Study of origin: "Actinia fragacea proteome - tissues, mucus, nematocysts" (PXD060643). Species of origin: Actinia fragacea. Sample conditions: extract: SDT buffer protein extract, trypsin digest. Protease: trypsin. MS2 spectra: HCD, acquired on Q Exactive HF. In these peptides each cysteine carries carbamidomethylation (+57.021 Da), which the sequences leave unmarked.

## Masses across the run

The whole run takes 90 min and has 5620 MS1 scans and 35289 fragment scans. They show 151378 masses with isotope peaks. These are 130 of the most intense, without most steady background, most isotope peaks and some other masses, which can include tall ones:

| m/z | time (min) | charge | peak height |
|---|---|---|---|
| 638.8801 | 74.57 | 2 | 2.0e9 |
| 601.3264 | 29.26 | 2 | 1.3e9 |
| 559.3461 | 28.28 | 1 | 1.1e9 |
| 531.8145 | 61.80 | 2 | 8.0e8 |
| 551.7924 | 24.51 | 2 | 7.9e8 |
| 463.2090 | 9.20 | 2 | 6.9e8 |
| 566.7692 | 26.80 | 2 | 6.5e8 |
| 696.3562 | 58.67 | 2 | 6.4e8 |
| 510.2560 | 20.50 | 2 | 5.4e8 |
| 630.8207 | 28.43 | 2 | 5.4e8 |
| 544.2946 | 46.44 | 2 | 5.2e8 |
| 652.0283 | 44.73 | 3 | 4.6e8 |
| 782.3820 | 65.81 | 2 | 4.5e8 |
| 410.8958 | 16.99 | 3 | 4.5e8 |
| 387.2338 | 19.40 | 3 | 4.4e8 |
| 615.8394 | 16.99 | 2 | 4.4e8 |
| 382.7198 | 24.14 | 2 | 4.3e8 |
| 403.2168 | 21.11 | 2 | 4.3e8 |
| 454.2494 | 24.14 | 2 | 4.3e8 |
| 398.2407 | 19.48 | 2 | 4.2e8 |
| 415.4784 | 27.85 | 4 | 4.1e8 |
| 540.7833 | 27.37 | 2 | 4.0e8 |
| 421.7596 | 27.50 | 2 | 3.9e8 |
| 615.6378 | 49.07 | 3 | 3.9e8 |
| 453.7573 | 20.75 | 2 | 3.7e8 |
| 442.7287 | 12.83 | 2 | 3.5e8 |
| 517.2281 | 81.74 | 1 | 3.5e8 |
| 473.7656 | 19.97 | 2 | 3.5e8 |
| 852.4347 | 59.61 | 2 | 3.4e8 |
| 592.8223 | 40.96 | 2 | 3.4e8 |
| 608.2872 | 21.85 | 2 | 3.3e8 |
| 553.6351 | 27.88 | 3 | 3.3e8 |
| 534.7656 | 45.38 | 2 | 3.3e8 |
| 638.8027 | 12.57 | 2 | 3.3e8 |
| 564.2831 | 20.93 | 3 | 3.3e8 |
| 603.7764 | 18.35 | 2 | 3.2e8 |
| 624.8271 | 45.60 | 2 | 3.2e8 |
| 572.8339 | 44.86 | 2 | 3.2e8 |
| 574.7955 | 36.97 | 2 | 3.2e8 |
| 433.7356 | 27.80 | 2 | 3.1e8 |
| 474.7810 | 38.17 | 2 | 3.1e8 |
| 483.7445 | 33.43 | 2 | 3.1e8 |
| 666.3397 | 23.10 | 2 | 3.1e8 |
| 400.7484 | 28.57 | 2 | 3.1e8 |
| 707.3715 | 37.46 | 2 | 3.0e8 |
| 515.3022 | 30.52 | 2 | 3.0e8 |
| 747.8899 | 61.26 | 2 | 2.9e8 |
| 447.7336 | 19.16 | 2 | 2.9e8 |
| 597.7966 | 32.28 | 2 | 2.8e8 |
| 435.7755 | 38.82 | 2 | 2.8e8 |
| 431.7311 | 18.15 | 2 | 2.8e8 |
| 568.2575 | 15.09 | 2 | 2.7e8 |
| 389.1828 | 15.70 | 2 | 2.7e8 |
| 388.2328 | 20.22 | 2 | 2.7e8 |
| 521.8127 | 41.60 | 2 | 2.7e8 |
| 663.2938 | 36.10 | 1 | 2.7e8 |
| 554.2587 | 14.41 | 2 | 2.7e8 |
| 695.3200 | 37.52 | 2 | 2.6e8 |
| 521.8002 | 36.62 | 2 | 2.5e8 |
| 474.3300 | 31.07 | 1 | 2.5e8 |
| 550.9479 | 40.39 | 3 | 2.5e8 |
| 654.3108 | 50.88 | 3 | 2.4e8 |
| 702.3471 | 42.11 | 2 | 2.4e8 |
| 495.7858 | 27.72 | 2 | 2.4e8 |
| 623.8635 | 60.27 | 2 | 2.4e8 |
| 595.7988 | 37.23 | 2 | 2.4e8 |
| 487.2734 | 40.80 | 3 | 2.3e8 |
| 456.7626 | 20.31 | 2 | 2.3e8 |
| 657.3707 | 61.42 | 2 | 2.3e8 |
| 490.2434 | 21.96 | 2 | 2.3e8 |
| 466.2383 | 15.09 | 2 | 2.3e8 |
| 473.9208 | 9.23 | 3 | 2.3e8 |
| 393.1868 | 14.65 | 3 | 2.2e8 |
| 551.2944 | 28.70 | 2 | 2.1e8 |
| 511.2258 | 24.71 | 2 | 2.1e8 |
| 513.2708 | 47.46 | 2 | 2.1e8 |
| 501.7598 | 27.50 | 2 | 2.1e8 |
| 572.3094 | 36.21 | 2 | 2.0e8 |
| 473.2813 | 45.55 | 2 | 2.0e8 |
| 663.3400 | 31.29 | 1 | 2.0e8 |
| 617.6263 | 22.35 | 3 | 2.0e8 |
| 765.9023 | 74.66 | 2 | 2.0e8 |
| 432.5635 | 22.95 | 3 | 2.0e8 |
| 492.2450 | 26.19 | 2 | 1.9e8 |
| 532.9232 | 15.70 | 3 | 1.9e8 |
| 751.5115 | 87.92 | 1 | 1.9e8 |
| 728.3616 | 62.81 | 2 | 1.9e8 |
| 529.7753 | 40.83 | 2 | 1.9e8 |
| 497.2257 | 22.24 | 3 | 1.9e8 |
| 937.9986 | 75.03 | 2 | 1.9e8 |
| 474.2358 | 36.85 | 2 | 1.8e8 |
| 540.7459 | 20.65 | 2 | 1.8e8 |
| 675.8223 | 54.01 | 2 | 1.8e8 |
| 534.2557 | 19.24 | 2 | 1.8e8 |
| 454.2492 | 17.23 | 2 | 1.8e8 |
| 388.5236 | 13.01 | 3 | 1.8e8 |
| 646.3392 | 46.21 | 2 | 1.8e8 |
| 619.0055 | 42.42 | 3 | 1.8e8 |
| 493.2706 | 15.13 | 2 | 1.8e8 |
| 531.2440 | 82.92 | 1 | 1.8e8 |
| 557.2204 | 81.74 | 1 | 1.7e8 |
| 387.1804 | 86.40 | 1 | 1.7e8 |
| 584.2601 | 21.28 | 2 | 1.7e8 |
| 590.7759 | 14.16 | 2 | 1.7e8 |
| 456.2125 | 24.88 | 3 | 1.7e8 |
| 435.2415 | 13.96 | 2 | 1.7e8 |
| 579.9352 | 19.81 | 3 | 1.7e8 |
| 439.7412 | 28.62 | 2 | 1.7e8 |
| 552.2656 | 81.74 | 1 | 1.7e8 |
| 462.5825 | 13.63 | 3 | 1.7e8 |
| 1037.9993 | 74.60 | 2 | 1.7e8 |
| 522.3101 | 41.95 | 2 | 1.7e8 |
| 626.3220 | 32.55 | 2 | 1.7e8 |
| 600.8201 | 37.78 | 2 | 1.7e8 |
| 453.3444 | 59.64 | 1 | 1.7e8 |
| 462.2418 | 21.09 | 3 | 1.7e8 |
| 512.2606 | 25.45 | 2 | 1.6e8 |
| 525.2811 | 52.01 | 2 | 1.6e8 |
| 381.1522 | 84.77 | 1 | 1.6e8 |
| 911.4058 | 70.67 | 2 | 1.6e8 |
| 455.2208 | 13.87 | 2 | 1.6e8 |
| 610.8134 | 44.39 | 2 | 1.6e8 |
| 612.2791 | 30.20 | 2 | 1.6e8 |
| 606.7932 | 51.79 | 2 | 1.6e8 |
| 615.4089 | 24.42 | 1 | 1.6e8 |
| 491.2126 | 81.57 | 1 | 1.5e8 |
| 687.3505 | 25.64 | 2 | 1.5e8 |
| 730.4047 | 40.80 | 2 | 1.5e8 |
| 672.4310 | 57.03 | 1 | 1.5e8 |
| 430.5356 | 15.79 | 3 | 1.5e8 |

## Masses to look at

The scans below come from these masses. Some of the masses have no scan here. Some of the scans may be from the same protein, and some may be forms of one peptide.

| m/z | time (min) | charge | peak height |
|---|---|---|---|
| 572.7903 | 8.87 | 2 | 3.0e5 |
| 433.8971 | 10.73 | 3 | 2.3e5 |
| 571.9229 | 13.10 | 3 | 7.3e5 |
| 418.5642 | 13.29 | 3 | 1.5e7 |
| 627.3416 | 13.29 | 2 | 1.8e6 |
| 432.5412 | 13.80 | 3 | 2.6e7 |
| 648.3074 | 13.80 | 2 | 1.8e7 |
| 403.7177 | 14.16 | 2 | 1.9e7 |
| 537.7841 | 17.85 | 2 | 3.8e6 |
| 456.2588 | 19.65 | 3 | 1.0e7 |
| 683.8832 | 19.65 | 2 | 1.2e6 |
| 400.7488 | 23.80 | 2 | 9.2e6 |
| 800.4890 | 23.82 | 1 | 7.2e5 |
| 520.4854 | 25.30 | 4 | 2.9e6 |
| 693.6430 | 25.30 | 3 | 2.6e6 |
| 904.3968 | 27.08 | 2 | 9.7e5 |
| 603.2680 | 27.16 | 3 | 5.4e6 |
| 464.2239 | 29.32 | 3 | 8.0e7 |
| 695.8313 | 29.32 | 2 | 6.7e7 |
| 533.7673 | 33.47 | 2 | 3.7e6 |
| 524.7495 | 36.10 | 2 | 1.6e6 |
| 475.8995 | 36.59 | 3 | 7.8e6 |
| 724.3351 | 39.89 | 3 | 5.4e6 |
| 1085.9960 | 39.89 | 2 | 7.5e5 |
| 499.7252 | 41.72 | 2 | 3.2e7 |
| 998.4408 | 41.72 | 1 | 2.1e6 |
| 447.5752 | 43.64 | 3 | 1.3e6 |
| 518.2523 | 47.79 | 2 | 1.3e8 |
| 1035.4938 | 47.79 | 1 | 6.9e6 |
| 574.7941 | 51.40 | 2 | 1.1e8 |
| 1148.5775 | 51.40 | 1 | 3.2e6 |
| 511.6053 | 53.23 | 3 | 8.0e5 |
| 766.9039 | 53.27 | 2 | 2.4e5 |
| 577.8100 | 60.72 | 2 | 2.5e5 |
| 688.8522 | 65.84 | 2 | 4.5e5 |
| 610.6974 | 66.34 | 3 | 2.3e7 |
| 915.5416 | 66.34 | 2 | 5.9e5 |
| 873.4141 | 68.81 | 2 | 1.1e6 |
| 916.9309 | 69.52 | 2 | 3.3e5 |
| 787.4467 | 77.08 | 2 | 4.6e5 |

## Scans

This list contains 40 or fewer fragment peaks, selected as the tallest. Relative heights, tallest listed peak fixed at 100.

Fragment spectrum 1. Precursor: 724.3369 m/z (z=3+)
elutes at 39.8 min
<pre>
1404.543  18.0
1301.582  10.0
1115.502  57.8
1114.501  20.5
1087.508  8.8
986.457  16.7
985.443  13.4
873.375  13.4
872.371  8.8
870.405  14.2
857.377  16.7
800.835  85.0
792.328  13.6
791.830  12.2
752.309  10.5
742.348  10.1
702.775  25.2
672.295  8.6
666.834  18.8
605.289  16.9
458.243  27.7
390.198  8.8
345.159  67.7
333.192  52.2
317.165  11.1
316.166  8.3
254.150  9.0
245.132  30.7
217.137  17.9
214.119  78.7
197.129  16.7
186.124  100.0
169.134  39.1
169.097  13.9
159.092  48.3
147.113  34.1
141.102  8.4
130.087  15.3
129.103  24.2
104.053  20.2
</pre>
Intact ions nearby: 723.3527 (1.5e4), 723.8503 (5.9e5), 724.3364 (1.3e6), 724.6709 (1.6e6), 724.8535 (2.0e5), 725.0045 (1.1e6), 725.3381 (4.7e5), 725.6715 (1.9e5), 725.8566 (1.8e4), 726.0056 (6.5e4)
Possible identities:
1. NVMLLPVGSCDDGAHSQNEK [near certain]
Peak assignments: 104.05 imm(M); 129.10 y(1)-H2O; 130.09 y(1)-NH3; 147.11 y(1); 169.13 internal PV-CO; 186.12 a(2); 197.13 internal PV; 214.12 b(2); 217.14 internal ML-CO; 245.13 internal ML; 254.15 internal PVG; 317.17 a(3); 345.16 b(3); 390.20 y(3); 458.24 b(4); 605.29 y(5); 702.78 y(13)^2+; 742.35 y(6); 752.31 y(14)^2+; 791.83 y(15)-H2O^2+; 792.33 y(15)-NH3^2+; 800.84 y(15)^2+; 857.38 y(16)^2+; 870.41 y(8); 1301.58 b(12); 1404.54 y(13)

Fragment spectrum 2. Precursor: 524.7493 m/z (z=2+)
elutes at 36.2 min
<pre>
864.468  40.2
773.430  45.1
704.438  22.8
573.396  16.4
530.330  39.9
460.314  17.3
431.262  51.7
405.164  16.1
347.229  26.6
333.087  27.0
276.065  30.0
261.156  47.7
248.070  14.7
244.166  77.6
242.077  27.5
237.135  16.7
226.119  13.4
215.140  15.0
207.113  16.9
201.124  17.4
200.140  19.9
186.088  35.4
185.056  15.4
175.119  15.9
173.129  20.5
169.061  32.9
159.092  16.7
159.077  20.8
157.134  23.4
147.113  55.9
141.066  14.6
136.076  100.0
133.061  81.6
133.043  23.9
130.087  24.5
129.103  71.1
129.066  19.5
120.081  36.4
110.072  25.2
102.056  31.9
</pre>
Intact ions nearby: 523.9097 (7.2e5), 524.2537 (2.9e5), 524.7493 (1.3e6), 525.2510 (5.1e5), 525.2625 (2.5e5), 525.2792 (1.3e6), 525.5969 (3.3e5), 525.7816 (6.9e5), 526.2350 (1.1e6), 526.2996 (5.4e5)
Possible identities:
1. DCGWVGINK [near certain]
Peak assignments: 129.10 y(1)-H2O; 130.09 y(1)-NH3; 133.04 imm(C(cam)); 147.11 y(1); 159.09 imm(W); 248.07 a(2); 261.16 y(2); 276.07 b(2); 333.09 b(3); 431.26 y(4); 530.33 y(5); 773.43 y(7)

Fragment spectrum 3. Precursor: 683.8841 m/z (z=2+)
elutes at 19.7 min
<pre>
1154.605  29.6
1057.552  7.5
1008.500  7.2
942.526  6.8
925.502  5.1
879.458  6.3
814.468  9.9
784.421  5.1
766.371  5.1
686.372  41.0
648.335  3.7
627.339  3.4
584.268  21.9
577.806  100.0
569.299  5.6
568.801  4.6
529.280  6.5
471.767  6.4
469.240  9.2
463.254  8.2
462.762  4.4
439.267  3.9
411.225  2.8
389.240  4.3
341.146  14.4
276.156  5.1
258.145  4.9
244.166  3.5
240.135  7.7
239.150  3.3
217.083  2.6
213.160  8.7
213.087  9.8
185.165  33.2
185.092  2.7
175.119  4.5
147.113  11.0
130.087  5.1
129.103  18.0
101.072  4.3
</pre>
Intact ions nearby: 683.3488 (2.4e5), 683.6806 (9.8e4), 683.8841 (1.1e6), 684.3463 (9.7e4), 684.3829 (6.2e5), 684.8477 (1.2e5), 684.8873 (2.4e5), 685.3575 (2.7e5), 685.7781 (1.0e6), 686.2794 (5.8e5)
Possible identities:
1. LVPDQKPAEIEK [near certain]
Peak assignments: 101.07 imm(Q); 129.10 y(1)-H2O; 130.09 y(1)-NH3; 147.11 y(1); 185.09 internal PD-CO; 185.17 a(2); 213.09 internal PD; 213.16 b(2); 258.15 y(2)-H2O; 276.16 y(2); 341.15 internal PDQ; 389.24 y(3); 411.23 internal PAEI; 462.76 y(8)-H2O^2+; 463.25 y(8)-NH3^2+; 469.24 internal PDQK; 471.77 y(8)^2+; 529.28 y(9)^2+; 568.80 y(10)-H2O^2+; 569.30 y(10)-NH3^2+; 577.81 y(10)^2+; 627.34 y(11)^2+; 686.37 y(6); 814.47 y(7); 925.50 y(8)-NH3; 942.53 y(8); 1057.55 y(9); 1154.61 y(10)

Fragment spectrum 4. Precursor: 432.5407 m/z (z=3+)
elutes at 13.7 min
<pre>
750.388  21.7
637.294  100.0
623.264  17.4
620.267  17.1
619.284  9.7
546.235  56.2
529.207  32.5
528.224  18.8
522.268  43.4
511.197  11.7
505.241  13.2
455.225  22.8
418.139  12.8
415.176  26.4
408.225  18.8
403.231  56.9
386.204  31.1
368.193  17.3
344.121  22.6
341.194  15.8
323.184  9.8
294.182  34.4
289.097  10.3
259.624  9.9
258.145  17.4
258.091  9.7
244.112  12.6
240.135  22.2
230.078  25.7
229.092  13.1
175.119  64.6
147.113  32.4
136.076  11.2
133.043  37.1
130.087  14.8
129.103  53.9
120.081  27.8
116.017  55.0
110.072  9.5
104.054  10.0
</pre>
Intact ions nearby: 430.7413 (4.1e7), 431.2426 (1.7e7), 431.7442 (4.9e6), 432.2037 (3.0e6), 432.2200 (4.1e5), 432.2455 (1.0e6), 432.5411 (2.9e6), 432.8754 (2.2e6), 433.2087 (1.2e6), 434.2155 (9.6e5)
Possible identities:
1. KEQCLDNNFK [near certain]
Peak assignments: 120.08 imm(F); 129.10 y(1)-H2O; 130.09 y(1)-NH3; 133.04 imm(C(cam)); 147.11 y(1); 229.09 internal NN; 230.08 internal DN; 240.14 b(2)-H2O; 258.15 b(2); 289.10 internal QC; 294.18 y(2); 344.12 internal DNN; 368.19 b(3)-H2O; 386.20 b(3); 408.23 y(3); 418.14 internal EQC; 505.24 y(4)-NH3; 522.27 y(4); 528.22 b(4)-H2O; 529.21 b(4)-NH3; 546.24 b(4); 619.28 y(5)-H2O; 620.27 y(5)-NH3; 637.29 y(5)

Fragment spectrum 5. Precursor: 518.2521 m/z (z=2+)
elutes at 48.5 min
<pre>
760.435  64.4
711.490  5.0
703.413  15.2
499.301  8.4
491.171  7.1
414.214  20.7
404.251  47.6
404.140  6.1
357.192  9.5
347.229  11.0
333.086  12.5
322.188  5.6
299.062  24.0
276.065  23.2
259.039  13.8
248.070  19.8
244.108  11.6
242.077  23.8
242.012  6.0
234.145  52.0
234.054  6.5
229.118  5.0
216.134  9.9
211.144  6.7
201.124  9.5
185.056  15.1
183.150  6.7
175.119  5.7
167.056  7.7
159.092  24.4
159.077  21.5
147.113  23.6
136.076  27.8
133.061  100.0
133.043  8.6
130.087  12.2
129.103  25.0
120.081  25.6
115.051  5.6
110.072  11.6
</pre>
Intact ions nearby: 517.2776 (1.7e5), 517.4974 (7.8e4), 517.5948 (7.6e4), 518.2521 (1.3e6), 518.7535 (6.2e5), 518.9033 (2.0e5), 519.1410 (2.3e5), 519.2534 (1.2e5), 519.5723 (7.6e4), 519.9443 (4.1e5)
Possible identities:
1. DCGWLGISK [near certain]
Peak assignments: 129.10 y(1)-H2O; 130.09 y(1)-NH3; 133.04 imm(C(cam)); 147.11 y(1); 159.09 imm(W); 201.12 internal IS; 216.13 y(2)-H2O; 234.15 y(2); 244.11 internal GW; 248.07 a(2); 276.07 b(2); 333.09 b(3); 347.23 y(3); 357.19 internal GWL; 404.14 internal CGW; 404.25 y(4); 414.21 internal GWLG; 703.41 y(6); 760.44 y(7)

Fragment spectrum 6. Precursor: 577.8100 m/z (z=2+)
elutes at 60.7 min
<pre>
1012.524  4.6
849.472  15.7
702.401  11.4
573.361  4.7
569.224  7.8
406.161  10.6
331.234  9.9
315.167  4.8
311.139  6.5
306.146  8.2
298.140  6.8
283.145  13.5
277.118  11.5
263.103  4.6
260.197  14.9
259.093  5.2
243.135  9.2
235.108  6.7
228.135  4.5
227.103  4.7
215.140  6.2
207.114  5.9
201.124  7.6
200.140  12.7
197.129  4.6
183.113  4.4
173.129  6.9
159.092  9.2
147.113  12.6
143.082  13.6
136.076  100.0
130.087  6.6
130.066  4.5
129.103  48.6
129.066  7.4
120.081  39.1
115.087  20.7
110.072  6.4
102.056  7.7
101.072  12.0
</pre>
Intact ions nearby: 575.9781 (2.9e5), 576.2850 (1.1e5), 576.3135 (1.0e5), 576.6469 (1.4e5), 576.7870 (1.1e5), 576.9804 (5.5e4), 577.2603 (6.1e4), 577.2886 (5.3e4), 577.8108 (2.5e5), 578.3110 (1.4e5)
Possible identities:
1. AAYFEELAKL [near certain]
Peak assignments: 102.06 imm(E); 115.09 a(2); 120.08 imm(F); 136.08 imm(Y); 143.08 b(2); 200.14 internal AK; 207.11 internal AY-CO; 215.14 internal EL-CO; 235.11 internal AY; 243.14 internal EL; 259.09 internal EE; 260.20 y(2); 277.12 internal FE; 283.15 internal YF-CO; 306.15 b(3); 311.14 internal YF; 331.23 y(3); 406.16 internal FEE; 569.22 internal YFEE; 573.36 y(5); 702.40 y(6); 849.47 y(7)

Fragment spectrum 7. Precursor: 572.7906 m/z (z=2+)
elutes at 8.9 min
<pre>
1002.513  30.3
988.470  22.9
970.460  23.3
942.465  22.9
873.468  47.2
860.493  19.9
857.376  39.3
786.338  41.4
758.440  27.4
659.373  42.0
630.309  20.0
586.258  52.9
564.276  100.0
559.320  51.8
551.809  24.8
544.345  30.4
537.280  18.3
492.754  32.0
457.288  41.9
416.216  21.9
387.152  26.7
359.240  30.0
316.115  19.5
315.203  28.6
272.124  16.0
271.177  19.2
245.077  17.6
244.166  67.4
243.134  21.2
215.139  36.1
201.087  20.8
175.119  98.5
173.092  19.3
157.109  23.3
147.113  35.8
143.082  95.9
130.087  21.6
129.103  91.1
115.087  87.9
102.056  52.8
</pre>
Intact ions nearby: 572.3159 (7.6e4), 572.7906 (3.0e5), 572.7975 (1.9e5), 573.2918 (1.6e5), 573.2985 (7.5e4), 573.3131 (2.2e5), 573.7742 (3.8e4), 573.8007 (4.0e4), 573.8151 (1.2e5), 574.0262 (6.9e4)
Possible identities:
1. RQEGDAEALR [near certain]
Peak assignments: 102.06 imm(E); 157.11 y(1)-H2O; 175.12 y(1); 271.18 y(2)-NH3; 272.12 internal AEA; 316.12 internal DAE; 359.24 y(3); 387.15 internal DAEA; 559.32 y(5); 564.28 precursor-NH3^2+; 586.26 b(5); 786.34 b(7); 857.38 b(8); 942.47 a(9); 970.46 b(9); 988.47 y(9)

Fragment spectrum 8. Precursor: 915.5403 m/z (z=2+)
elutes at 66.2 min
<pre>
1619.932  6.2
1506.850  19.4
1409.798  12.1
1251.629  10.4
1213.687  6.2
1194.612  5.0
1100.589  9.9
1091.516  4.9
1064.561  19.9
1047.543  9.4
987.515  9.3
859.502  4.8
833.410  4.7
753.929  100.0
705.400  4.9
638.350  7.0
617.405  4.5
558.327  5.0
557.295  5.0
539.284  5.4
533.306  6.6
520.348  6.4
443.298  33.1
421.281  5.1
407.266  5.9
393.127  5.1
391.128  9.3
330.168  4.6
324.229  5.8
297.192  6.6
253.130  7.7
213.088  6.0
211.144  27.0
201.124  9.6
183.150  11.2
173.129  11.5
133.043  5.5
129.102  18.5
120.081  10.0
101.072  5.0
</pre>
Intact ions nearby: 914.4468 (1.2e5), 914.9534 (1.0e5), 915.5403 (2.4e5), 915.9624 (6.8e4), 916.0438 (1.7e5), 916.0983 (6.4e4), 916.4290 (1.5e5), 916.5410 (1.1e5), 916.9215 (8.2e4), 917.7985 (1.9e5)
Possible identities:
1. LPLPPVILGSLGDDPAKK [very likely]
Peak assignments: 129.10 y(1)-H2O; 173.13 internal SL-CO; 183.15 a(2); 201.12 internal SL; 211.14 b(2); 213.09 internal DP; 297.19 internal PAK; 324.23 b(3); 407.27 internal LPPV; 421.28 b(4); 443.30 y(4); 520.35 internal PPVIL; 558.33 y(5); 617.41 b(6); 705.40 y(14)^2+; 753.93 y(15)^2+; 987.52 y(10); 1100.59 y(11); 1213.69 y(12); 1409.80 y(14); 1506.85 y(15); 1619.93 y(16)

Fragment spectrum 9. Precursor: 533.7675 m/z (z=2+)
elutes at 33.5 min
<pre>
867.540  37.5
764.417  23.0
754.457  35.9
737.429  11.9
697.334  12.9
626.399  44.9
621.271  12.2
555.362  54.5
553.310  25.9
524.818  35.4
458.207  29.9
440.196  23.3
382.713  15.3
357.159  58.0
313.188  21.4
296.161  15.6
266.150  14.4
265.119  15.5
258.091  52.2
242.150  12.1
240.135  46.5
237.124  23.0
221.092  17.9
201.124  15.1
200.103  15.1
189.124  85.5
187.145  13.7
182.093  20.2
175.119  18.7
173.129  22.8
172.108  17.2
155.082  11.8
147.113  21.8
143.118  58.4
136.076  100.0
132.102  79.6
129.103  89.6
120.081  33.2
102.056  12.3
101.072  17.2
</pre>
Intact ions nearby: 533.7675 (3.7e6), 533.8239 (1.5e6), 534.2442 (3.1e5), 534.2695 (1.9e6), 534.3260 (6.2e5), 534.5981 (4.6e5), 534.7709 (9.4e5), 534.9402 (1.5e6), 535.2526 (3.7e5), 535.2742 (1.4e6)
Possible identities:
1. EKPCVTYGL [toss-up]
Peak assignments: 102.06 a(1); 132.10 y(1); 136.08 imm(Y); 189.12 y(2); 240.14 b(2)-H2O; 357.16 internal PCV; 458.21 internal PCVT; 621.27 internal PCVTY; 697.33 b(6)-H2O

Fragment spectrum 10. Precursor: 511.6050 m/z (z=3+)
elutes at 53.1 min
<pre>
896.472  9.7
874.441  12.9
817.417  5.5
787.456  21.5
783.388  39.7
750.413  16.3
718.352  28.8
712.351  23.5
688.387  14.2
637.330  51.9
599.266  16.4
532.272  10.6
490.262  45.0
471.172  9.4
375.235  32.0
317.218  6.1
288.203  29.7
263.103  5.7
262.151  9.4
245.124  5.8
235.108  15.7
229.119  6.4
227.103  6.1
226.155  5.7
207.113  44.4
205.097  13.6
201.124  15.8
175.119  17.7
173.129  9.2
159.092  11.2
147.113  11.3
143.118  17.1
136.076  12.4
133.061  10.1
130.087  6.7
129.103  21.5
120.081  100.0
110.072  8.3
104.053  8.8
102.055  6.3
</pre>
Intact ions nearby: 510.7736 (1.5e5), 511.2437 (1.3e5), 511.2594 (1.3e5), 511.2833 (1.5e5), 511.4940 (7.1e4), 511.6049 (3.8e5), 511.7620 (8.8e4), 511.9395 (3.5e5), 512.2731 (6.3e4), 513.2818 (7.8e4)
Possible identities:
1. KPEEDLALFDLSR [near certain]
Peak assignments: 102.06 imm(E); 120.08 imm(F); 173.13 internal LS-CO; 175.12 y(1); 201.12 internal LS; 226.16 b(2); 227.10 internal PE; 229.12 internal DL; 235.11 internal FD-CO; 245.12 y(2)-NH3; 262.15 y(2); 263.10 internal FD; 375.24 y(3); 471.17 internal PEED; 490.26 y(4); 599.27 b(5); 637.33 y(5); 712.35 b(6); 750.41 y(6); 783.39 b(7); 896.47 b(8)

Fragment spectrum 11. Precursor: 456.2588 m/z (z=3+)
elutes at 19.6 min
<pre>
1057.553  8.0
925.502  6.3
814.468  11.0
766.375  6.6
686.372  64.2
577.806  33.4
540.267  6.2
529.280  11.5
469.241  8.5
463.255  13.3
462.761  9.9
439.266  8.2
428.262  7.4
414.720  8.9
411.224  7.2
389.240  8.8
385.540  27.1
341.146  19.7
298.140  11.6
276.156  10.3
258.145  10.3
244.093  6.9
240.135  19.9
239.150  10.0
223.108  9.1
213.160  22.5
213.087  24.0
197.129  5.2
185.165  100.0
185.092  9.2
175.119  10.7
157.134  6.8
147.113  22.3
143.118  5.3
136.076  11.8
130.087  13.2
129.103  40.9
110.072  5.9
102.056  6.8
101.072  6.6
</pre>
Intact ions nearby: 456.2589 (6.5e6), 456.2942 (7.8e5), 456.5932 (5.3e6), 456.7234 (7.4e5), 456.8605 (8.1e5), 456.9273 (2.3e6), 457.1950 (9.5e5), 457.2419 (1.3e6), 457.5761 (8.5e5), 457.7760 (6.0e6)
The same neutral mass as scan 3, in a different charge state and at about the same time. Recurring here: that scan's y(1), y(2), y(3), y(6), y(7), y(9), y(9)^2+ and y(10)^2+.
Possible identities:
1. LVPDQKPAEIEK [near certain]
Peak assignments: 101.07 imm(Q); 102.06 imm(E); 129.10 y(1)-H2O; 130.09 y(1)-NH3; 147.11 y(1); 185.09 internal PD-CO; 185.17 a(2); 197.13 internal VP; 213.09 internal PD; 213.16 b(2); 244.09 internal DQ; 258.15 y(2)-H2O; 276.16 y(2); 298.14 internal PAE; 341.15 internal PDQ; 385.54 y(10)^3+; 389.24 y(3); 411.22 internal PAEI; 462.76 y(8)-H2O^2+; 463.26 y(8)-NH3^2+; 469.24 internal PDQK; 529.28 y(9)^2+; 540.27 internal PAEIE; 577.81 y(10)^2+; 686.37 y(6); 814.47 y(7); 925.50 y(8)-NH3; 1057.55 y(9)

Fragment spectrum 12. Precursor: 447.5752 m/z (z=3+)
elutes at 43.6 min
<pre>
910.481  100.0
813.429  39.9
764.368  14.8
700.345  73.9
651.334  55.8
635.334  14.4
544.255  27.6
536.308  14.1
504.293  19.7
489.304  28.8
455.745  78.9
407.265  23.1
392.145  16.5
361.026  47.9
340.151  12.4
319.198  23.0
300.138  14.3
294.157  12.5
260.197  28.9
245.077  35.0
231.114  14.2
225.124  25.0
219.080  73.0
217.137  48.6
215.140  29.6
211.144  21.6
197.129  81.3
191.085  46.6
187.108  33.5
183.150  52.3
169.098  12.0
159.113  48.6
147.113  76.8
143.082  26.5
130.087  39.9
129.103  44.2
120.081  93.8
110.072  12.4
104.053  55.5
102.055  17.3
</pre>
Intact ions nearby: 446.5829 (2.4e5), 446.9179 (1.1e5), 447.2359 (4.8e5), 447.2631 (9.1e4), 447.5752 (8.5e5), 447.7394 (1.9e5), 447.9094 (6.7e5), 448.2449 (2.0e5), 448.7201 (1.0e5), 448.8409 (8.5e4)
Possible identities:
1. VSMLPLGVHMEK [near certain]
Peak assignments: 102.06 imm(E); 104.05 imm(M); 110.07 imm(H); 129.10 y(1)-H2O; 130.09 y(1)-NH3; 147.11 y(1); 159.11 a(2); 169.10 b(2)-H2O; 187.11 b(2); 294.16 internal GVH; 300.14 b(3)-H2O; 455.75 y(8)^2+; 504.29 internal PLGVH; 544.26 y(4); 635.33 internal PLGVHM; 700.35 y(6); 813.43 y(7); 910.48 y(8)

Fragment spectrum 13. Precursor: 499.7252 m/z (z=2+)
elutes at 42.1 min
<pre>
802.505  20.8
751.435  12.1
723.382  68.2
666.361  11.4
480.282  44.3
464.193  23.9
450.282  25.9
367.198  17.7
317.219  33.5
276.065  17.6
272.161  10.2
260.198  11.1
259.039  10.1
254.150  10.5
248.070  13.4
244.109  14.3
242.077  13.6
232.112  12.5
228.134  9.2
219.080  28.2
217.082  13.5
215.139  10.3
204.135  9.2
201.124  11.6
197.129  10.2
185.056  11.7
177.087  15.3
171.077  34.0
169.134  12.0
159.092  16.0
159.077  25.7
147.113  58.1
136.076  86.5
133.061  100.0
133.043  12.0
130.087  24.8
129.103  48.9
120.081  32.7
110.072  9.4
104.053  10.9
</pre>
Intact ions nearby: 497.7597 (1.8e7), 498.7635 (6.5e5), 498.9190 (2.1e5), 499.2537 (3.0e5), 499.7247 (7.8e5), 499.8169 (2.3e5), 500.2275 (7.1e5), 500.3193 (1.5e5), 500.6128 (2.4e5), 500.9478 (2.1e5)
Possible identities:
1. DCGWYGIK [near certain]
Peak assignments: 129.10 y(1)-H2O; 130.09 y(1)-NH3; 133.04 imm(C(cam)); 136.08 imm(Y); 147.11 y(1); 159.09 imm(W); 244.11 internal GW; 248.07 a(2); 260.20 y(2); 276.07 b(2); 317.22 y(3); 464.19 internal GWYG; 480.28 y(4); 666.36 y(5); 723.38 y(6)

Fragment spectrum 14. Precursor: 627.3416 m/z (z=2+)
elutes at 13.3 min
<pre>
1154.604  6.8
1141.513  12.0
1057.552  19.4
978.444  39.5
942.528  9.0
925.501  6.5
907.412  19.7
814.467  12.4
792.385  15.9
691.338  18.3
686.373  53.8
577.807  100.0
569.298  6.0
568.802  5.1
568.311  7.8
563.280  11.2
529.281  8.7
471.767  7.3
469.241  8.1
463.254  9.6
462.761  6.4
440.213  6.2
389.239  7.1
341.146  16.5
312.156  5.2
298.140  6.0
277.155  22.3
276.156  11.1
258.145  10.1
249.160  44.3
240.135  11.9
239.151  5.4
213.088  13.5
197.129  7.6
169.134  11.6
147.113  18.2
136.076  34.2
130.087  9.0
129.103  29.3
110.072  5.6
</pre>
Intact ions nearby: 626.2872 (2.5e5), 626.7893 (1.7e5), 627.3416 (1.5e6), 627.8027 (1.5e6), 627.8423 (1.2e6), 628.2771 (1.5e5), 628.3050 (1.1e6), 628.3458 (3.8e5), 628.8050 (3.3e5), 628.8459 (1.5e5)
Against scan 3, this peptide measures about 113.09 Da lighter. Shared peaks include scan 3's y(6), y(7), y(8), y(8)^2+, y(9), y(9)^2+, y(10) and y(10)^2+.
Possible identities:
1. VPDQKPAEIEK [near certain]
Peak assignments: 129.10 y(1)-H2O; 130.09 y(1)-NH3; 147.11 y(1); 169.13 a(2); 197.13 b(2); 213.09 internal PD; 258.15 y(2)-H2O; 276.16 y(2); 298.14 internal PAE; 312.16 b(3); 341.15 internal PDQ; 389.24 y(3); 440.21 b(4); 462.76 y(8)-H2O^2+; 463.25 y(8)-NH3^2+; 469.24 internal PDQK; 471.77 y(8)^2+; 529.28 y(9)^2+; 568.31 b(5); 568.80 y(10)-H2O^2+; 569.30 y(10)-NH3^2+; 577.81 y(10)^2+; 686.37 y(6); 814.47 y(7); 925.50 y(8)-NH3; 942.53 y(8); 1057.55 y(9); 1154.60 y(10)

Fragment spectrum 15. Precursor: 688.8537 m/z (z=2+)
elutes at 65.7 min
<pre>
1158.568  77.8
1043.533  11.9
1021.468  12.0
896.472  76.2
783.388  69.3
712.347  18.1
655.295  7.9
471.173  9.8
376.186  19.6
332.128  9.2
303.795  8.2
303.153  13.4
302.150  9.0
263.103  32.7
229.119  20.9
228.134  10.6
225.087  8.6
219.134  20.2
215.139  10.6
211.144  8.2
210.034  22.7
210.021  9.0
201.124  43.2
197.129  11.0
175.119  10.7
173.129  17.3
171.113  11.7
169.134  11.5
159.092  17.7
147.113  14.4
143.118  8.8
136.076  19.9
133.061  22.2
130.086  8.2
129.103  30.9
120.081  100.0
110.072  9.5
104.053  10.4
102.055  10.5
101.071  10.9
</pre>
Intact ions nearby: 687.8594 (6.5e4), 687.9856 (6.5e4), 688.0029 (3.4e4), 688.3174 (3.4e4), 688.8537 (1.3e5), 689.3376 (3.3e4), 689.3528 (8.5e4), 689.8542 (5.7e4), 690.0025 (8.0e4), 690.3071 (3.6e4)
Compared with scan 10, this peptide measures about 156.10 Da lighter. Shared peaks include scan 10's b(6), b(7) and b(8). Shifted by that mass: scan 10's y(3) to 219.13 (y(2) here).
Possible identities:
1. KPEEDLALFDLS [very likely]
Peak assignments: 102.06 imm(E); 120.08 imm(F); 201.12 y(2)-H2O; 219.13 y(2); 229.12 internal DL; 263.10 internal FD; 376.19 internal LFD; 471.17 internal PEED; 655.30 internal PEEDLA; 712.35 b(6); 783.39 b(7); 896.47 b(8); 1043.53 b(9); 1158.57 b(10)

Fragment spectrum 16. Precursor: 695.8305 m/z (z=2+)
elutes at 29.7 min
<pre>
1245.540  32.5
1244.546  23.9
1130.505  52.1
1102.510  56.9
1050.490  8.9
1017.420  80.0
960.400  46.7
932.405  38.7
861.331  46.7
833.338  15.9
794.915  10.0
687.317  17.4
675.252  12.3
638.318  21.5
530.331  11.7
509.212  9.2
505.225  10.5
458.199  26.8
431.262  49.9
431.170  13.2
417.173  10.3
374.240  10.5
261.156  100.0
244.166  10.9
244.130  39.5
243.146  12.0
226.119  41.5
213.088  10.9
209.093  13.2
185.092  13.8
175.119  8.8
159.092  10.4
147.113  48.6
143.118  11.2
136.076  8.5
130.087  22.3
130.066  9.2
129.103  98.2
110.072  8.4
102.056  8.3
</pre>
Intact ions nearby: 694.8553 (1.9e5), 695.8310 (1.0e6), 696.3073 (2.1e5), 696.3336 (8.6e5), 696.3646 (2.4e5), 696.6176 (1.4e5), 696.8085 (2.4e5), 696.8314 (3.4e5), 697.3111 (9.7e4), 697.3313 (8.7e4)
Compared with scan 2, this peptide measures about 342.16 Da heavier. The peaks in common include scan 2's y(1), y(2), y(4) and y(5). Moved by the same mass: that scan's b(3) to 675.25 (b(6) here).
Possible identities:
1. DRADCGWVGINK [near certain]
Peak assignments: 129.10 y(1)-H2O; 130.09 y(1)-NH3; 147.11 y(1); 159.09 imm(W); 243.15 y(2)-H2O; 244.13 y(2)-NH3; 261.16 y(2); 374.24 y(3); 431.17 b(7)^2+; 431.26 y(4); 458.20 b(4); 509.21 b(9)^2+; 530.33 y(5); 638.32 y(11)^2+; 675.25 b(6); 687.32 precursor-NH3^2+; 833.34 a(7); 861.33 b(7); 932.41 a(8); 960.40 b(8); 1017.42 b(9); 1102.51 a(10); 1130.51 b(10); 1244.55 b(11); 1245.54 b(11) M+1

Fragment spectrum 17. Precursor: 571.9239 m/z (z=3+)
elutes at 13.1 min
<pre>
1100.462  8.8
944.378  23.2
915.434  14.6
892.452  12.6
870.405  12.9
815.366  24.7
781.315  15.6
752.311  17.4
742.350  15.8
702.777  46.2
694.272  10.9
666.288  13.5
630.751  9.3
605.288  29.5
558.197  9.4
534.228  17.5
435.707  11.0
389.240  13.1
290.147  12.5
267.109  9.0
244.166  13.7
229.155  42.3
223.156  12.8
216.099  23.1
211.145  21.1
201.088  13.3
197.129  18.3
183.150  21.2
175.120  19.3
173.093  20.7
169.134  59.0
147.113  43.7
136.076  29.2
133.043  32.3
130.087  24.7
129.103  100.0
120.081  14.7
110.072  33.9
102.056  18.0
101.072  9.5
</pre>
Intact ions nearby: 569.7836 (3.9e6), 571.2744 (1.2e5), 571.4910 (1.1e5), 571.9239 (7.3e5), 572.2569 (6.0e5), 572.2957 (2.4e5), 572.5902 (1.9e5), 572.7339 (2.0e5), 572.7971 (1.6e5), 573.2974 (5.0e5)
Against scan 1, this peptide measures about 457.24 Da lighter. Recurring here: that scan's y(1), y(5), y(6), y(8), y(13)^2+ and y(14)^2+.
Possible identities:
1. LPVGSCDDGAHSQNEK [near certain]
Peak assignments: 101.07 imm(Q); 102.06 imm(E); 110.07 imm(H); 129.10 y(1)-H2O; 130.09 y(1)-NH3; 133.04 imm(C(cam)); 147.11 y(1); 183.15 a(2); 211.15 b(2); 435.71 y(8)^2+; 534.23 y(15)^3+; 605.29 y(5); 630.75 y(11)^2+; 702.78 y(13)^2+; 742.35 y(6); 752.31 y(14)^2+; 870.41 y(8); 1100.46 y(10)

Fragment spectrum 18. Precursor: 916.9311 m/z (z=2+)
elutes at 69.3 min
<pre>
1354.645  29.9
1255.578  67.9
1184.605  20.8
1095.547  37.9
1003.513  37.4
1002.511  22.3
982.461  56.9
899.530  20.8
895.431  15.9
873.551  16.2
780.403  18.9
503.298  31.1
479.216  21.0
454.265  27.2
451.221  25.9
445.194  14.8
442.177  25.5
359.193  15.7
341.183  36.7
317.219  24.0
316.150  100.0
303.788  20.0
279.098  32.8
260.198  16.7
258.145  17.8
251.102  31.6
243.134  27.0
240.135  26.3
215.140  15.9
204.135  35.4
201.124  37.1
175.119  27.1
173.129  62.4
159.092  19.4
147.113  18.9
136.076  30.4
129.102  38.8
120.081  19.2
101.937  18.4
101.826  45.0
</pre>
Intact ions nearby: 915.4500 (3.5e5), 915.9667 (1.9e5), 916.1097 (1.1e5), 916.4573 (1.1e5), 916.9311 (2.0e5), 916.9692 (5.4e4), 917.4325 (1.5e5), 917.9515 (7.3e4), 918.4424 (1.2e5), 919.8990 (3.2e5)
Possible identities:
1. SIDYVCISDNYWLGK [near certain]
Peak assignments: 129.10 y(1)-H2O; 136.08 imm(Y); 147.11 y(1); 159.09 imm(W); 173.13 a(2); 201.12 b(2); 204.14 y(2); 251.10 internal DY-CO; 279.10 internal DY; 316.15 b(3); 317.22 y(3); 451.22 a(4); 479.22 b(4); 503.30 y(4); 780.40 y(6); 895.43 y(7); 982.46 y(8); 1095.55 y(9); 1255.58 y(10); 1354.65 y(11)

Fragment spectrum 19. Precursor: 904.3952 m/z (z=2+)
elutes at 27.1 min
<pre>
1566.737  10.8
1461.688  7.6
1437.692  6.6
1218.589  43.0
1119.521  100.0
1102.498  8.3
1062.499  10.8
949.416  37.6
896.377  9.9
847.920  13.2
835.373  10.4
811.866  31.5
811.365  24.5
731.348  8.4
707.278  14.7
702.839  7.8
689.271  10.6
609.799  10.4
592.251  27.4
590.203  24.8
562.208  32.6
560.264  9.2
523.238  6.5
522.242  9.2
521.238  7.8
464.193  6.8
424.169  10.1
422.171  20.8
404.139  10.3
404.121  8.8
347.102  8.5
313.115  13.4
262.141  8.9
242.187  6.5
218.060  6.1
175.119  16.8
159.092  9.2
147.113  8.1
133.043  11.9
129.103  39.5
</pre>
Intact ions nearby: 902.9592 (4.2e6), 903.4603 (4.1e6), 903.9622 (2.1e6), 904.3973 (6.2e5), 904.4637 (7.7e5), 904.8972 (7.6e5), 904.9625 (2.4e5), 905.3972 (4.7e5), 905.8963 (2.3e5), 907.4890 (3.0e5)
Possible identities:
1. ADCGWVGINKDQCER [near certain]
Peak assignments: 133.04 imm(C(cam)); 159.09 imm(W); 175.12 y(1); 218.06 internal CG; 347.10 b(3); 404.12 b(4); 404.14 internal CGW; 464.19 y(3); 523.24 y(8)-NH3^2+; 560.26 y(9)^2+; 562.21 a(5); 590.20 b(5); 592.25 y(4); 609.80 y(10)^2+; 689.27 b(6); 702.84 y(11)^2+; 707.28 y(5); 731.35 y(12)^2+; 811.37 y(13)^2+; 811.87 y(13)^2+ M+1; 835.37 y(6); 949.42 y(7); 1062.50 y(8); 1102.50 y(9)-NH3; 1119.52 y(9); 1218.59 y(10); 1461.69 y(12)

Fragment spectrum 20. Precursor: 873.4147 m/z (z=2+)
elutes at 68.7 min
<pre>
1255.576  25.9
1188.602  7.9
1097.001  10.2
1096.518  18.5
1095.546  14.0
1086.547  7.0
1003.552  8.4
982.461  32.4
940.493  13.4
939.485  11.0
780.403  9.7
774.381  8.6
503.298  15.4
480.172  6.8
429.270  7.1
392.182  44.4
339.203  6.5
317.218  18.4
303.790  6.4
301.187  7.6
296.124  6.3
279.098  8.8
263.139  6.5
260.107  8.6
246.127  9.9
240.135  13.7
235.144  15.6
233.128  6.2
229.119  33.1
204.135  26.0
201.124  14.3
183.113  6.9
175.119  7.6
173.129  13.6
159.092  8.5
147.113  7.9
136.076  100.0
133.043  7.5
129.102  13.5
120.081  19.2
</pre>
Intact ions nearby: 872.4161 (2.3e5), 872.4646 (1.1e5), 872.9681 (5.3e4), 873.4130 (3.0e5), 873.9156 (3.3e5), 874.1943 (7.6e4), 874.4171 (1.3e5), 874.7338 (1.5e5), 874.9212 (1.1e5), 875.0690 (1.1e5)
Compared with scan 18, the neutral mass is about 87.03 Da lighter. Recurring here: that scan's y(1), y(2), y(3), y(4), y(6), y(8), y(9) and y(10). Shifted by that mass: that scan's b(3) to 229.12 (b(2) here), b(4) to 392.18 (b(3) here).
Possible identities:
1. IDYVCISDNYWLGK [near certain]
Peak assignments: 129.10 y(1)-H2O; 133.04 imm(C(cam)); 136.08 imm(Y); 147.11 y(1); 159.09 imm(W); 201.12 a(2); 204.14 y(2); 229.12 b(2); 235.14 internal YV-CO; 260.11 internal VC; 263.14 internal YV; 279.10 internal DY; 317.22 y(3); 392.18 b(3); 480.17 internal SDNY; 503.30 y(4); 780.40 y(6); 982.46 y(8); 1095.55 y(9); 1255.58 y(10)

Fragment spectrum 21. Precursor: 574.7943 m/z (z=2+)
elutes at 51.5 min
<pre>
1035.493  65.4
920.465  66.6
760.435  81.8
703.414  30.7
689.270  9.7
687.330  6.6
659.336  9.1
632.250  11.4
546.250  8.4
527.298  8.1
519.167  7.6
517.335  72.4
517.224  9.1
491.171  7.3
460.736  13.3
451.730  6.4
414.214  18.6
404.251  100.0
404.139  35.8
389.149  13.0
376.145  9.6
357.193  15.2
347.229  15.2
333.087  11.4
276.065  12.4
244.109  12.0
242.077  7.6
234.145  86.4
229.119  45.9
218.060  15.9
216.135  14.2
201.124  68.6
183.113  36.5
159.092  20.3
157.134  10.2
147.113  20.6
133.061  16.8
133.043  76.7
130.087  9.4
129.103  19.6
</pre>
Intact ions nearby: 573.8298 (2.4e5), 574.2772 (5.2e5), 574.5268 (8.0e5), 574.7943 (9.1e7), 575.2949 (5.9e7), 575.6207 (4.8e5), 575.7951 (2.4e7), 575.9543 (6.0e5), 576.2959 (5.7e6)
Compared with scan 5, the neutral mass is about 113.08 Da heavier. The peaks in common include that scan's y(1), y(2), y(3), y(4), y(6) and y(7). Moved by the same mass: that scan's b(2) to 389.15 (b(3) here).
Possible identities:
1. LDCGWLGISK [near certain]
Peak assignments: 129.10 y(1)-H2O; 130.09 y(1)-NH3; 133.04 imm(C(cam)); 147.11 y(1); 159.09 imm(W); 201.12 a(2); 216.14 y(2)-H2O; 218.06 internal CG; 229.12 b(2); 234.15 y(2); 244.11 internal GW; 276.07 internal DC; 333.09 internal DCG; 347.23 y(3); 357.19 internal GWL; 389.15 b(3); 404.14 internal CGW; 404.25 y(4); 414.21 internal GWLG; 451.73 y(8)-H2O^2+; 460.74 y(8)^2+; 517.22 internal CGWL; 517.34 y(5); 519.17 internal DCGW; 632.25 b(5); 703.41 y(6); 760.44 y(7); 920.47 y(8); 1035.49 y(9)

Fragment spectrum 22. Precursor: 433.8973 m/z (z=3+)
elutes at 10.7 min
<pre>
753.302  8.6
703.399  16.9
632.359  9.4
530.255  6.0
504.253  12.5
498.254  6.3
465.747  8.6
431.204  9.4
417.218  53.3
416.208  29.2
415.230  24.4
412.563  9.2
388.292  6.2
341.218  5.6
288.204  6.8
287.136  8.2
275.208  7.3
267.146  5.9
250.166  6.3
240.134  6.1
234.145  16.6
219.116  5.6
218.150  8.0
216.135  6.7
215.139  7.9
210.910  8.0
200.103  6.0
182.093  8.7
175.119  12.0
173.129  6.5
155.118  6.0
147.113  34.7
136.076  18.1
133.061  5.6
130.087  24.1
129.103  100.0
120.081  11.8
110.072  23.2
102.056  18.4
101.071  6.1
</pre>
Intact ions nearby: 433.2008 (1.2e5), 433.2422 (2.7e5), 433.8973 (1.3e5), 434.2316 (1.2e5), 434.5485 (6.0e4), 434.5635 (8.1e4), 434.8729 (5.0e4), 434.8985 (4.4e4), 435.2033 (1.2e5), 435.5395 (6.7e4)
Possible identities:
1. M[+15.9949]VNHVADELKK [very likely]
Peak assignments: 102.06 imm(E); 110.07 imm(H); 129.10 y(1)-H2O; 130.09 y(1)-NH3; 147.11 y(1); 219.12 a(2); 250.17 y(4)-H2O^2+; 275.21 y(2); 388.29 y(3); 412.56 precursor-CH4SO^3+; 632.36 y(5); 703.40 y(6)

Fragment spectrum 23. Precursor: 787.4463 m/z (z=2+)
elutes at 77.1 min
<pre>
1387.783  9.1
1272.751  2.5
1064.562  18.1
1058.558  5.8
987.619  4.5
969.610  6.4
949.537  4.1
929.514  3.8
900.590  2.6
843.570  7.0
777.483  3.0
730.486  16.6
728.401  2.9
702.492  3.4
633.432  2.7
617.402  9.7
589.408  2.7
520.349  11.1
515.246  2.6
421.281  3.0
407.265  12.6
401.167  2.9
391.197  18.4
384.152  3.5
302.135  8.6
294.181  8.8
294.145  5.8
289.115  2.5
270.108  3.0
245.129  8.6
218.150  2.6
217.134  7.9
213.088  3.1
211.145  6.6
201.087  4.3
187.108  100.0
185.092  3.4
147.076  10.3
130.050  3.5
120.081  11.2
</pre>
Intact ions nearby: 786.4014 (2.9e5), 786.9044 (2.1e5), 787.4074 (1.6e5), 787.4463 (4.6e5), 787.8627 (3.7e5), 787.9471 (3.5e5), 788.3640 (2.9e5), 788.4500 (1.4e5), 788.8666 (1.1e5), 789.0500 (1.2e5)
Against scan 8, this peptide measures about 256.19 Da lighter. Recurring here: scan 8's b(2), b(4) and b(6). Moved by the same mass: scan 8's y(4) to 187.11 (y(2) here), y(5) to 302.14 (y(3) here).
Possible identities:
1. LPLPPVILGSLGDDPA [near certain]
Peak assignments: 185.09 internal DP-CO; 187.11 y(2); 211.15 b(2); 213.09 internal DP; 294.18 internal PPV; 302.14 y(3); 401.17 internal LGDD; 407.27 internal LPPV; 421.28 b(4); 520.35 internal PPVIL; 589.41 a(6); 617.40 b(6); 702.49 a(7); 730.49 b(7); 843.57 b(8); 900.59 b(9); 969.61 b(10)-H2O; 987.62 b(10); 1272.75 b(13); 1387.78 b(14)

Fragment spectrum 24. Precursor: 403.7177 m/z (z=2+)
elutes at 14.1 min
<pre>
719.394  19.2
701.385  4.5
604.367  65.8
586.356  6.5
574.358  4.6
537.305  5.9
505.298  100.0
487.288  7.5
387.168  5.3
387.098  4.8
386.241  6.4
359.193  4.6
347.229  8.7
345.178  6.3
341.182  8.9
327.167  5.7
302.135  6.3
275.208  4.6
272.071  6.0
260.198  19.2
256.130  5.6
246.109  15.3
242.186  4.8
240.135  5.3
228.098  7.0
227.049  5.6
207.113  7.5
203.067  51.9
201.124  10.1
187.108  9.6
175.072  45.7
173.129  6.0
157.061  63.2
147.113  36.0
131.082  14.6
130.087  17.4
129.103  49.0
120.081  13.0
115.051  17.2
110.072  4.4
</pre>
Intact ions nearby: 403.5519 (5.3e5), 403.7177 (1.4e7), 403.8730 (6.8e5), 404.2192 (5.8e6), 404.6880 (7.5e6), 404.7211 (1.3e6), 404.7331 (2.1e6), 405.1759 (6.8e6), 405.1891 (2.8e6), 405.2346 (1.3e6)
Possible identities:
1. SDVKETK [long shot]
2. SDVASLSK [long shot]
Peak assignments (best match): 129.10 y(1)-H2O; 130.09 y(1)-NH3; 147.11 y(1); 175.07 a(2); 203.07 b(2); 302.14 b(3); 359.19 y(3)-H2O; 487.29 y(4)-H2O; 505.30 y(4); 586.36 y(5)-H2O; 604.37 y(5); 701.39 y(6)-H2O; 719.39 y(6)

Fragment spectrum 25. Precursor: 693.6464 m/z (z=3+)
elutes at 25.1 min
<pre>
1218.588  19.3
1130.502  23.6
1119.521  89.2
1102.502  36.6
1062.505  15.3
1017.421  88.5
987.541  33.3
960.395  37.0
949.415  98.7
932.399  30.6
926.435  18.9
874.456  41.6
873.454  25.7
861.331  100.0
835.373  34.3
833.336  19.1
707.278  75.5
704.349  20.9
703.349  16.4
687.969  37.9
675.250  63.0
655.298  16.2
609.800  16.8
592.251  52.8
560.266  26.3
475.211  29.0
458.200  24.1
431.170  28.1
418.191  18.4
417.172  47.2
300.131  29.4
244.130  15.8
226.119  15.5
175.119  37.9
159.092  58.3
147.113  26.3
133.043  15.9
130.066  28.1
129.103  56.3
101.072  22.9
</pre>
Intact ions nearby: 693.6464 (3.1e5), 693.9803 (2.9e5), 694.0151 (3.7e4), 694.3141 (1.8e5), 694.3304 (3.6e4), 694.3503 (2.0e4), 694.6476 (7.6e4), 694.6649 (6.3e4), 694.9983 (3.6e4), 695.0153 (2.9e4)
Relative to scan 19, this peptide measures about 271.14 Da heavier. Recurring here: scan 19's y(5), y(6), y(7), y(8), y(9), y(9)^2+, y(10) and y(10)^2+. Shifted by that mass: scan 19's b(4) to 675.25 (b(6) here), b(5) to 861.33 (b(7) here), b(6) to 960.40 (b(8) here).
Possible identities:
1. DRADCGWVGINKDQCER [near certain]
Peak assignments: 101.07 imm(Q); 133.04 imm(C(cam)); 159.09 imm(W); 175.12 y(1); 244.13 internal KD; 418.19 y(6)^2+; 431.17 b(7)^2+; 458.20 b(4); 475.21 y(7)^2+; 560.27 y(9)^2+; 592.25 y(4); 609.80 y(10)^2+; 655.30 y(16)^3+; 675.25 b(6); 687.97 precursor-NH3^3+; 707.28 y(5); 833.34 a(7); 835.37 y(6); 861.33 b(7); 932.40 y(7)-NH3; 949.42 y(7); 960.40 b(8); 1017.42 b(9); 1062.51 y(8); 1102.50 y(9)-NH3; 1119.52 y(9); 1130.50 b(10); 1218.59 y(10)

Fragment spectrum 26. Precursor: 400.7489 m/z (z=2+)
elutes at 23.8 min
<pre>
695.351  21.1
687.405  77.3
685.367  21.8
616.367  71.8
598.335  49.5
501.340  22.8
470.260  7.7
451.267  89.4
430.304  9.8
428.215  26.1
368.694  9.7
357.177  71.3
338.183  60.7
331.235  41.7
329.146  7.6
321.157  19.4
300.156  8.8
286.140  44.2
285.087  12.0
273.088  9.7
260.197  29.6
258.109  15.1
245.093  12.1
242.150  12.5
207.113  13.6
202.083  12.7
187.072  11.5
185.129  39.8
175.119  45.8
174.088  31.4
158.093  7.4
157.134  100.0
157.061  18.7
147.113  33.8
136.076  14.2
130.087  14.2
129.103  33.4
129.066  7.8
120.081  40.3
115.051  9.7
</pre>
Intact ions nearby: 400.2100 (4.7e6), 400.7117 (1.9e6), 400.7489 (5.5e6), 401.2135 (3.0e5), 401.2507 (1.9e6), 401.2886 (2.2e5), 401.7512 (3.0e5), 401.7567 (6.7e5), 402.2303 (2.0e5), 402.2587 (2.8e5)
Possible identities:
1. LADAVAIK [near certain]
Peak assignments: 129.10 y(1)-H2O; 130.09 y(1)-NH3; 147.11 y(1); 157.13 a(2); 185.13 b(2); 242.15 internal AVA; 258.11 internal ADA; 260.20 y(2); 286.14 internal DAV; 300.16 b(3); 331.24 y(3); 357.18 internal ADAV; 430.30 y(4); 470.26 b(5); 501.34 y(5); 616.37 y(6); 687.41 y(7)

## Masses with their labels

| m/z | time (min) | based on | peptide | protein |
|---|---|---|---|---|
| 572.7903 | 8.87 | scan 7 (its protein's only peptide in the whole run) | RQEGDAEALR | cAMP-dependent protein kinase type I-alpha regulatory subunit-like (A0A6P8I9I1) (rests on one peptide) |
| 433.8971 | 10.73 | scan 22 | M[+15.9949]VNHVADELKK | Cytosolic non-specific dipeptidase-like isoform X1 (A0A6P8J1E9) |
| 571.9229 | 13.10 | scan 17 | LPVGSCDDGAHSQNEK | Cytosolic non-specific dipeptidase-like isoform X1 (A0A6P8J1E9) |
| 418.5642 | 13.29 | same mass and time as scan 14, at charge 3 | VPDQKPAEIEK | Cytosolic non-specific dipeptidase-like isoform X1 (A0A6P8J1E9) |
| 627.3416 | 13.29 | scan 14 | VPDQKPAEIEK | Cytosolic non-specific dipeptidase-like isoform X1 (A0A6P8J1E9) |
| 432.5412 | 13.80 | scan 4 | KEQCLDNNFK | Integumentary mucin C.1-like (A0A6P8IC48) |
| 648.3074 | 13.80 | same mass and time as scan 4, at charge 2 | KEQCLDNNFK | Integumentary mucin C.1-like (A0A6P8IC48) |
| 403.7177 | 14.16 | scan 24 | SDVKETK (only a guess) | - |
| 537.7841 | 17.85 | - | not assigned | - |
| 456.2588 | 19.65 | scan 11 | LVPDQKPAEIEK | Cytosolic non-specific dipeptidase-like isoform X1 (A0A6P8J1E9) |
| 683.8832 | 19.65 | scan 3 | LVPDQKPAEIEK | Cytosolic non-specific dipeptidase-like isoform X1 (A0A6P8J1E9) |
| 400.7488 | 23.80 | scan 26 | LADAVAIK | Cytosolic non-specific dipeptidase-like isoform X1 (A0A6P8J1E9) |
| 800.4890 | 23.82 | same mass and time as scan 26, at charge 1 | LADAVAIK | Cytosolic non-specific dipeptidase-like isoform X1 (A0A6P8J1E9) |
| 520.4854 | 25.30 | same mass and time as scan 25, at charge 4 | DRADCGWVGINKDQCER | Integumentary mucin C.1-like (A0A6P8IC48) |
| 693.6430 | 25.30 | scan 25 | DRADCGWVGINKDQCER | Integumentary mucin C.1-like (A0A6P8IC48) |
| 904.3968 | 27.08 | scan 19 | ADCGWVGINKDQCER | Integumentary mucin C.1-like (A0A6P8IC48) |
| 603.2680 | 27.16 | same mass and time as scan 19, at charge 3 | ADCGWVGINKDQCER | Integumentary mucin C.1-like (A0A6P8IC48) |
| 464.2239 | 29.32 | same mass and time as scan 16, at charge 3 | DRADCGWVGINK | Integumentary mucin C.1-like (A0A6P8IC48) |
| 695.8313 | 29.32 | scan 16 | DRADCGWVGINK | Integumentary mucin C.1-like (A0A6P8IC48) |
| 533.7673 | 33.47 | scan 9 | EKPCVTYGL (only a guess) | Cytosolic non-specific dipeptidase-like isoform X1 (A0A6P8J1E9), if the peptide is right |
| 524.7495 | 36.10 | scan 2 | DCGWVGINK | Integumentary mucin C.1-like (A0A6P8IC48) |
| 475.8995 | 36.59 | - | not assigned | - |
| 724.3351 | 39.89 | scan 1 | NVMLLPVGSCDDGAHSQNEK | Cytosolic non-specific dipeptidase-like isoform X1 (A0A6P8J1E9) |
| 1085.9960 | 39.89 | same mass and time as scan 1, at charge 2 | NVMLLPVGSCDDGAHSQNEK | Cytosolic non-specific dipeptidase-like isoform X1 (A0A6P8J1E9) |
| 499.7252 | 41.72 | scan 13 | DCGWYGIK | Integumentary mucin C.1-like (A0A6P8IC48) |
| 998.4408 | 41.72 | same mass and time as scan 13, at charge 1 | DCGWYGIK | Integumentary mucin C.1-like (A0A6P8IC48) |
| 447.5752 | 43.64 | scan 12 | VSMLPLGVHMEK | Integumentary mucin C.1-like (A0A6P8IC48) |
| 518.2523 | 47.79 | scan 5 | DCGWLGISK | Integumentary mucin C.1-like (A0A6P8IC48) |
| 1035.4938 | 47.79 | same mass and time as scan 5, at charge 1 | DCGWLGISK | Integumentary mucin C.1-like (A0A6P8IC48) |
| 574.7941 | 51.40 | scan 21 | LDCGWLGISK | Integumentary mucin C.1-like (A0A6P8IC48) |
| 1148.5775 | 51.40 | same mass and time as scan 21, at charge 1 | LDCGWLGISK | Integumentary mucin C.1-like (A0A6P8IC48) |
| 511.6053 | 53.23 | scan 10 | KPEEDLALFDLSR | Uncharacterized protein LOC116291863 isoform X1 (A0A6P8HQL1) |
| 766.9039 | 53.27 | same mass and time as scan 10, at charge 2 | KPEEDLALFDLSR | Uncharacterized protein LOC116291863 isoform X1 (A0A6P8HQL1) |
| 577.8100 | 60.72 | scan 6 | AAYFEELAKL | Cytosolic non-specific dipeptidase-like isoform X1 (A0A6P8J1E9) |
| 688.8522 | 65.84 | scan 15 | KPEEDLALFDLS | Uncharacterized protein LOC116291863 isoform X1 (A0A6P8HQL1) |
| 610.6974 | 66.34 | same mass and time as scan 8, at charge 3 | LPLPPVILGSLGDDPAKK | Cytosolic non-specific dipeptidase-like isoform X1 (A0A6P8J1E9) |
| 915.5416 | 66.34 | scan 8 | LPLPPVILGSLGDDPAKK | Cytosolic non-specific dipeptidase-like isoform X1 (A0A6P8J1E9) |
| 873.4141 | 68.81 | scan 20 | IDYVCISDNYWLGK | Cytosolic non-specific dipeptidase-like isoform X1 (A0A6P8J1E9) |
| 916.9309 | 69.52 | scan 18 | SIDYVCISDNYWLGK | Cytosolic non-specific dipeptidase-like isoform X1 (A0A6P8J1E9) |
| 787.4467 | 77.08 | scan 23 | LPLPPVILGSLGDDPA | Cytosolic non-specific dipeptidase-like isoform X1 (A0A6P8J1E9) |

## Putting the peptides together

- Scans 1, 3, 6, 8, 11, 14, 17, 18, 20, 22, 23 and 26: 11 peptides of Cytosolic non-specific dipeptidase-like isoform X1 (LOC116307316, A0A6P8J1E9, Actinia tenebrosa). These scans cover residues 24-31, 46-56, 77-94, 189-203, 346-357, 433-452 and 466-475 of its 475 residues. Scan 9 may belong here too.
- Scans 2, 4, 5, 12, 13, 16, 19, 21 and 25: 9 peptides of Integumentary mucin C.1-like (LOC116298803, A0A6P8IC48, Actinia tenebrosa). These scans cover residues 13-24, 37-46, 91-108 and 143-159 of its 184 residues.
- Scans 10 and 15: 2 peptides of Uncharacterized protein LOC116291863 isoform X1 (LOC116291863, A0A6P8HQL1, Actinia tenebrosa). These scans cover residues 269-281 of its 458 residues.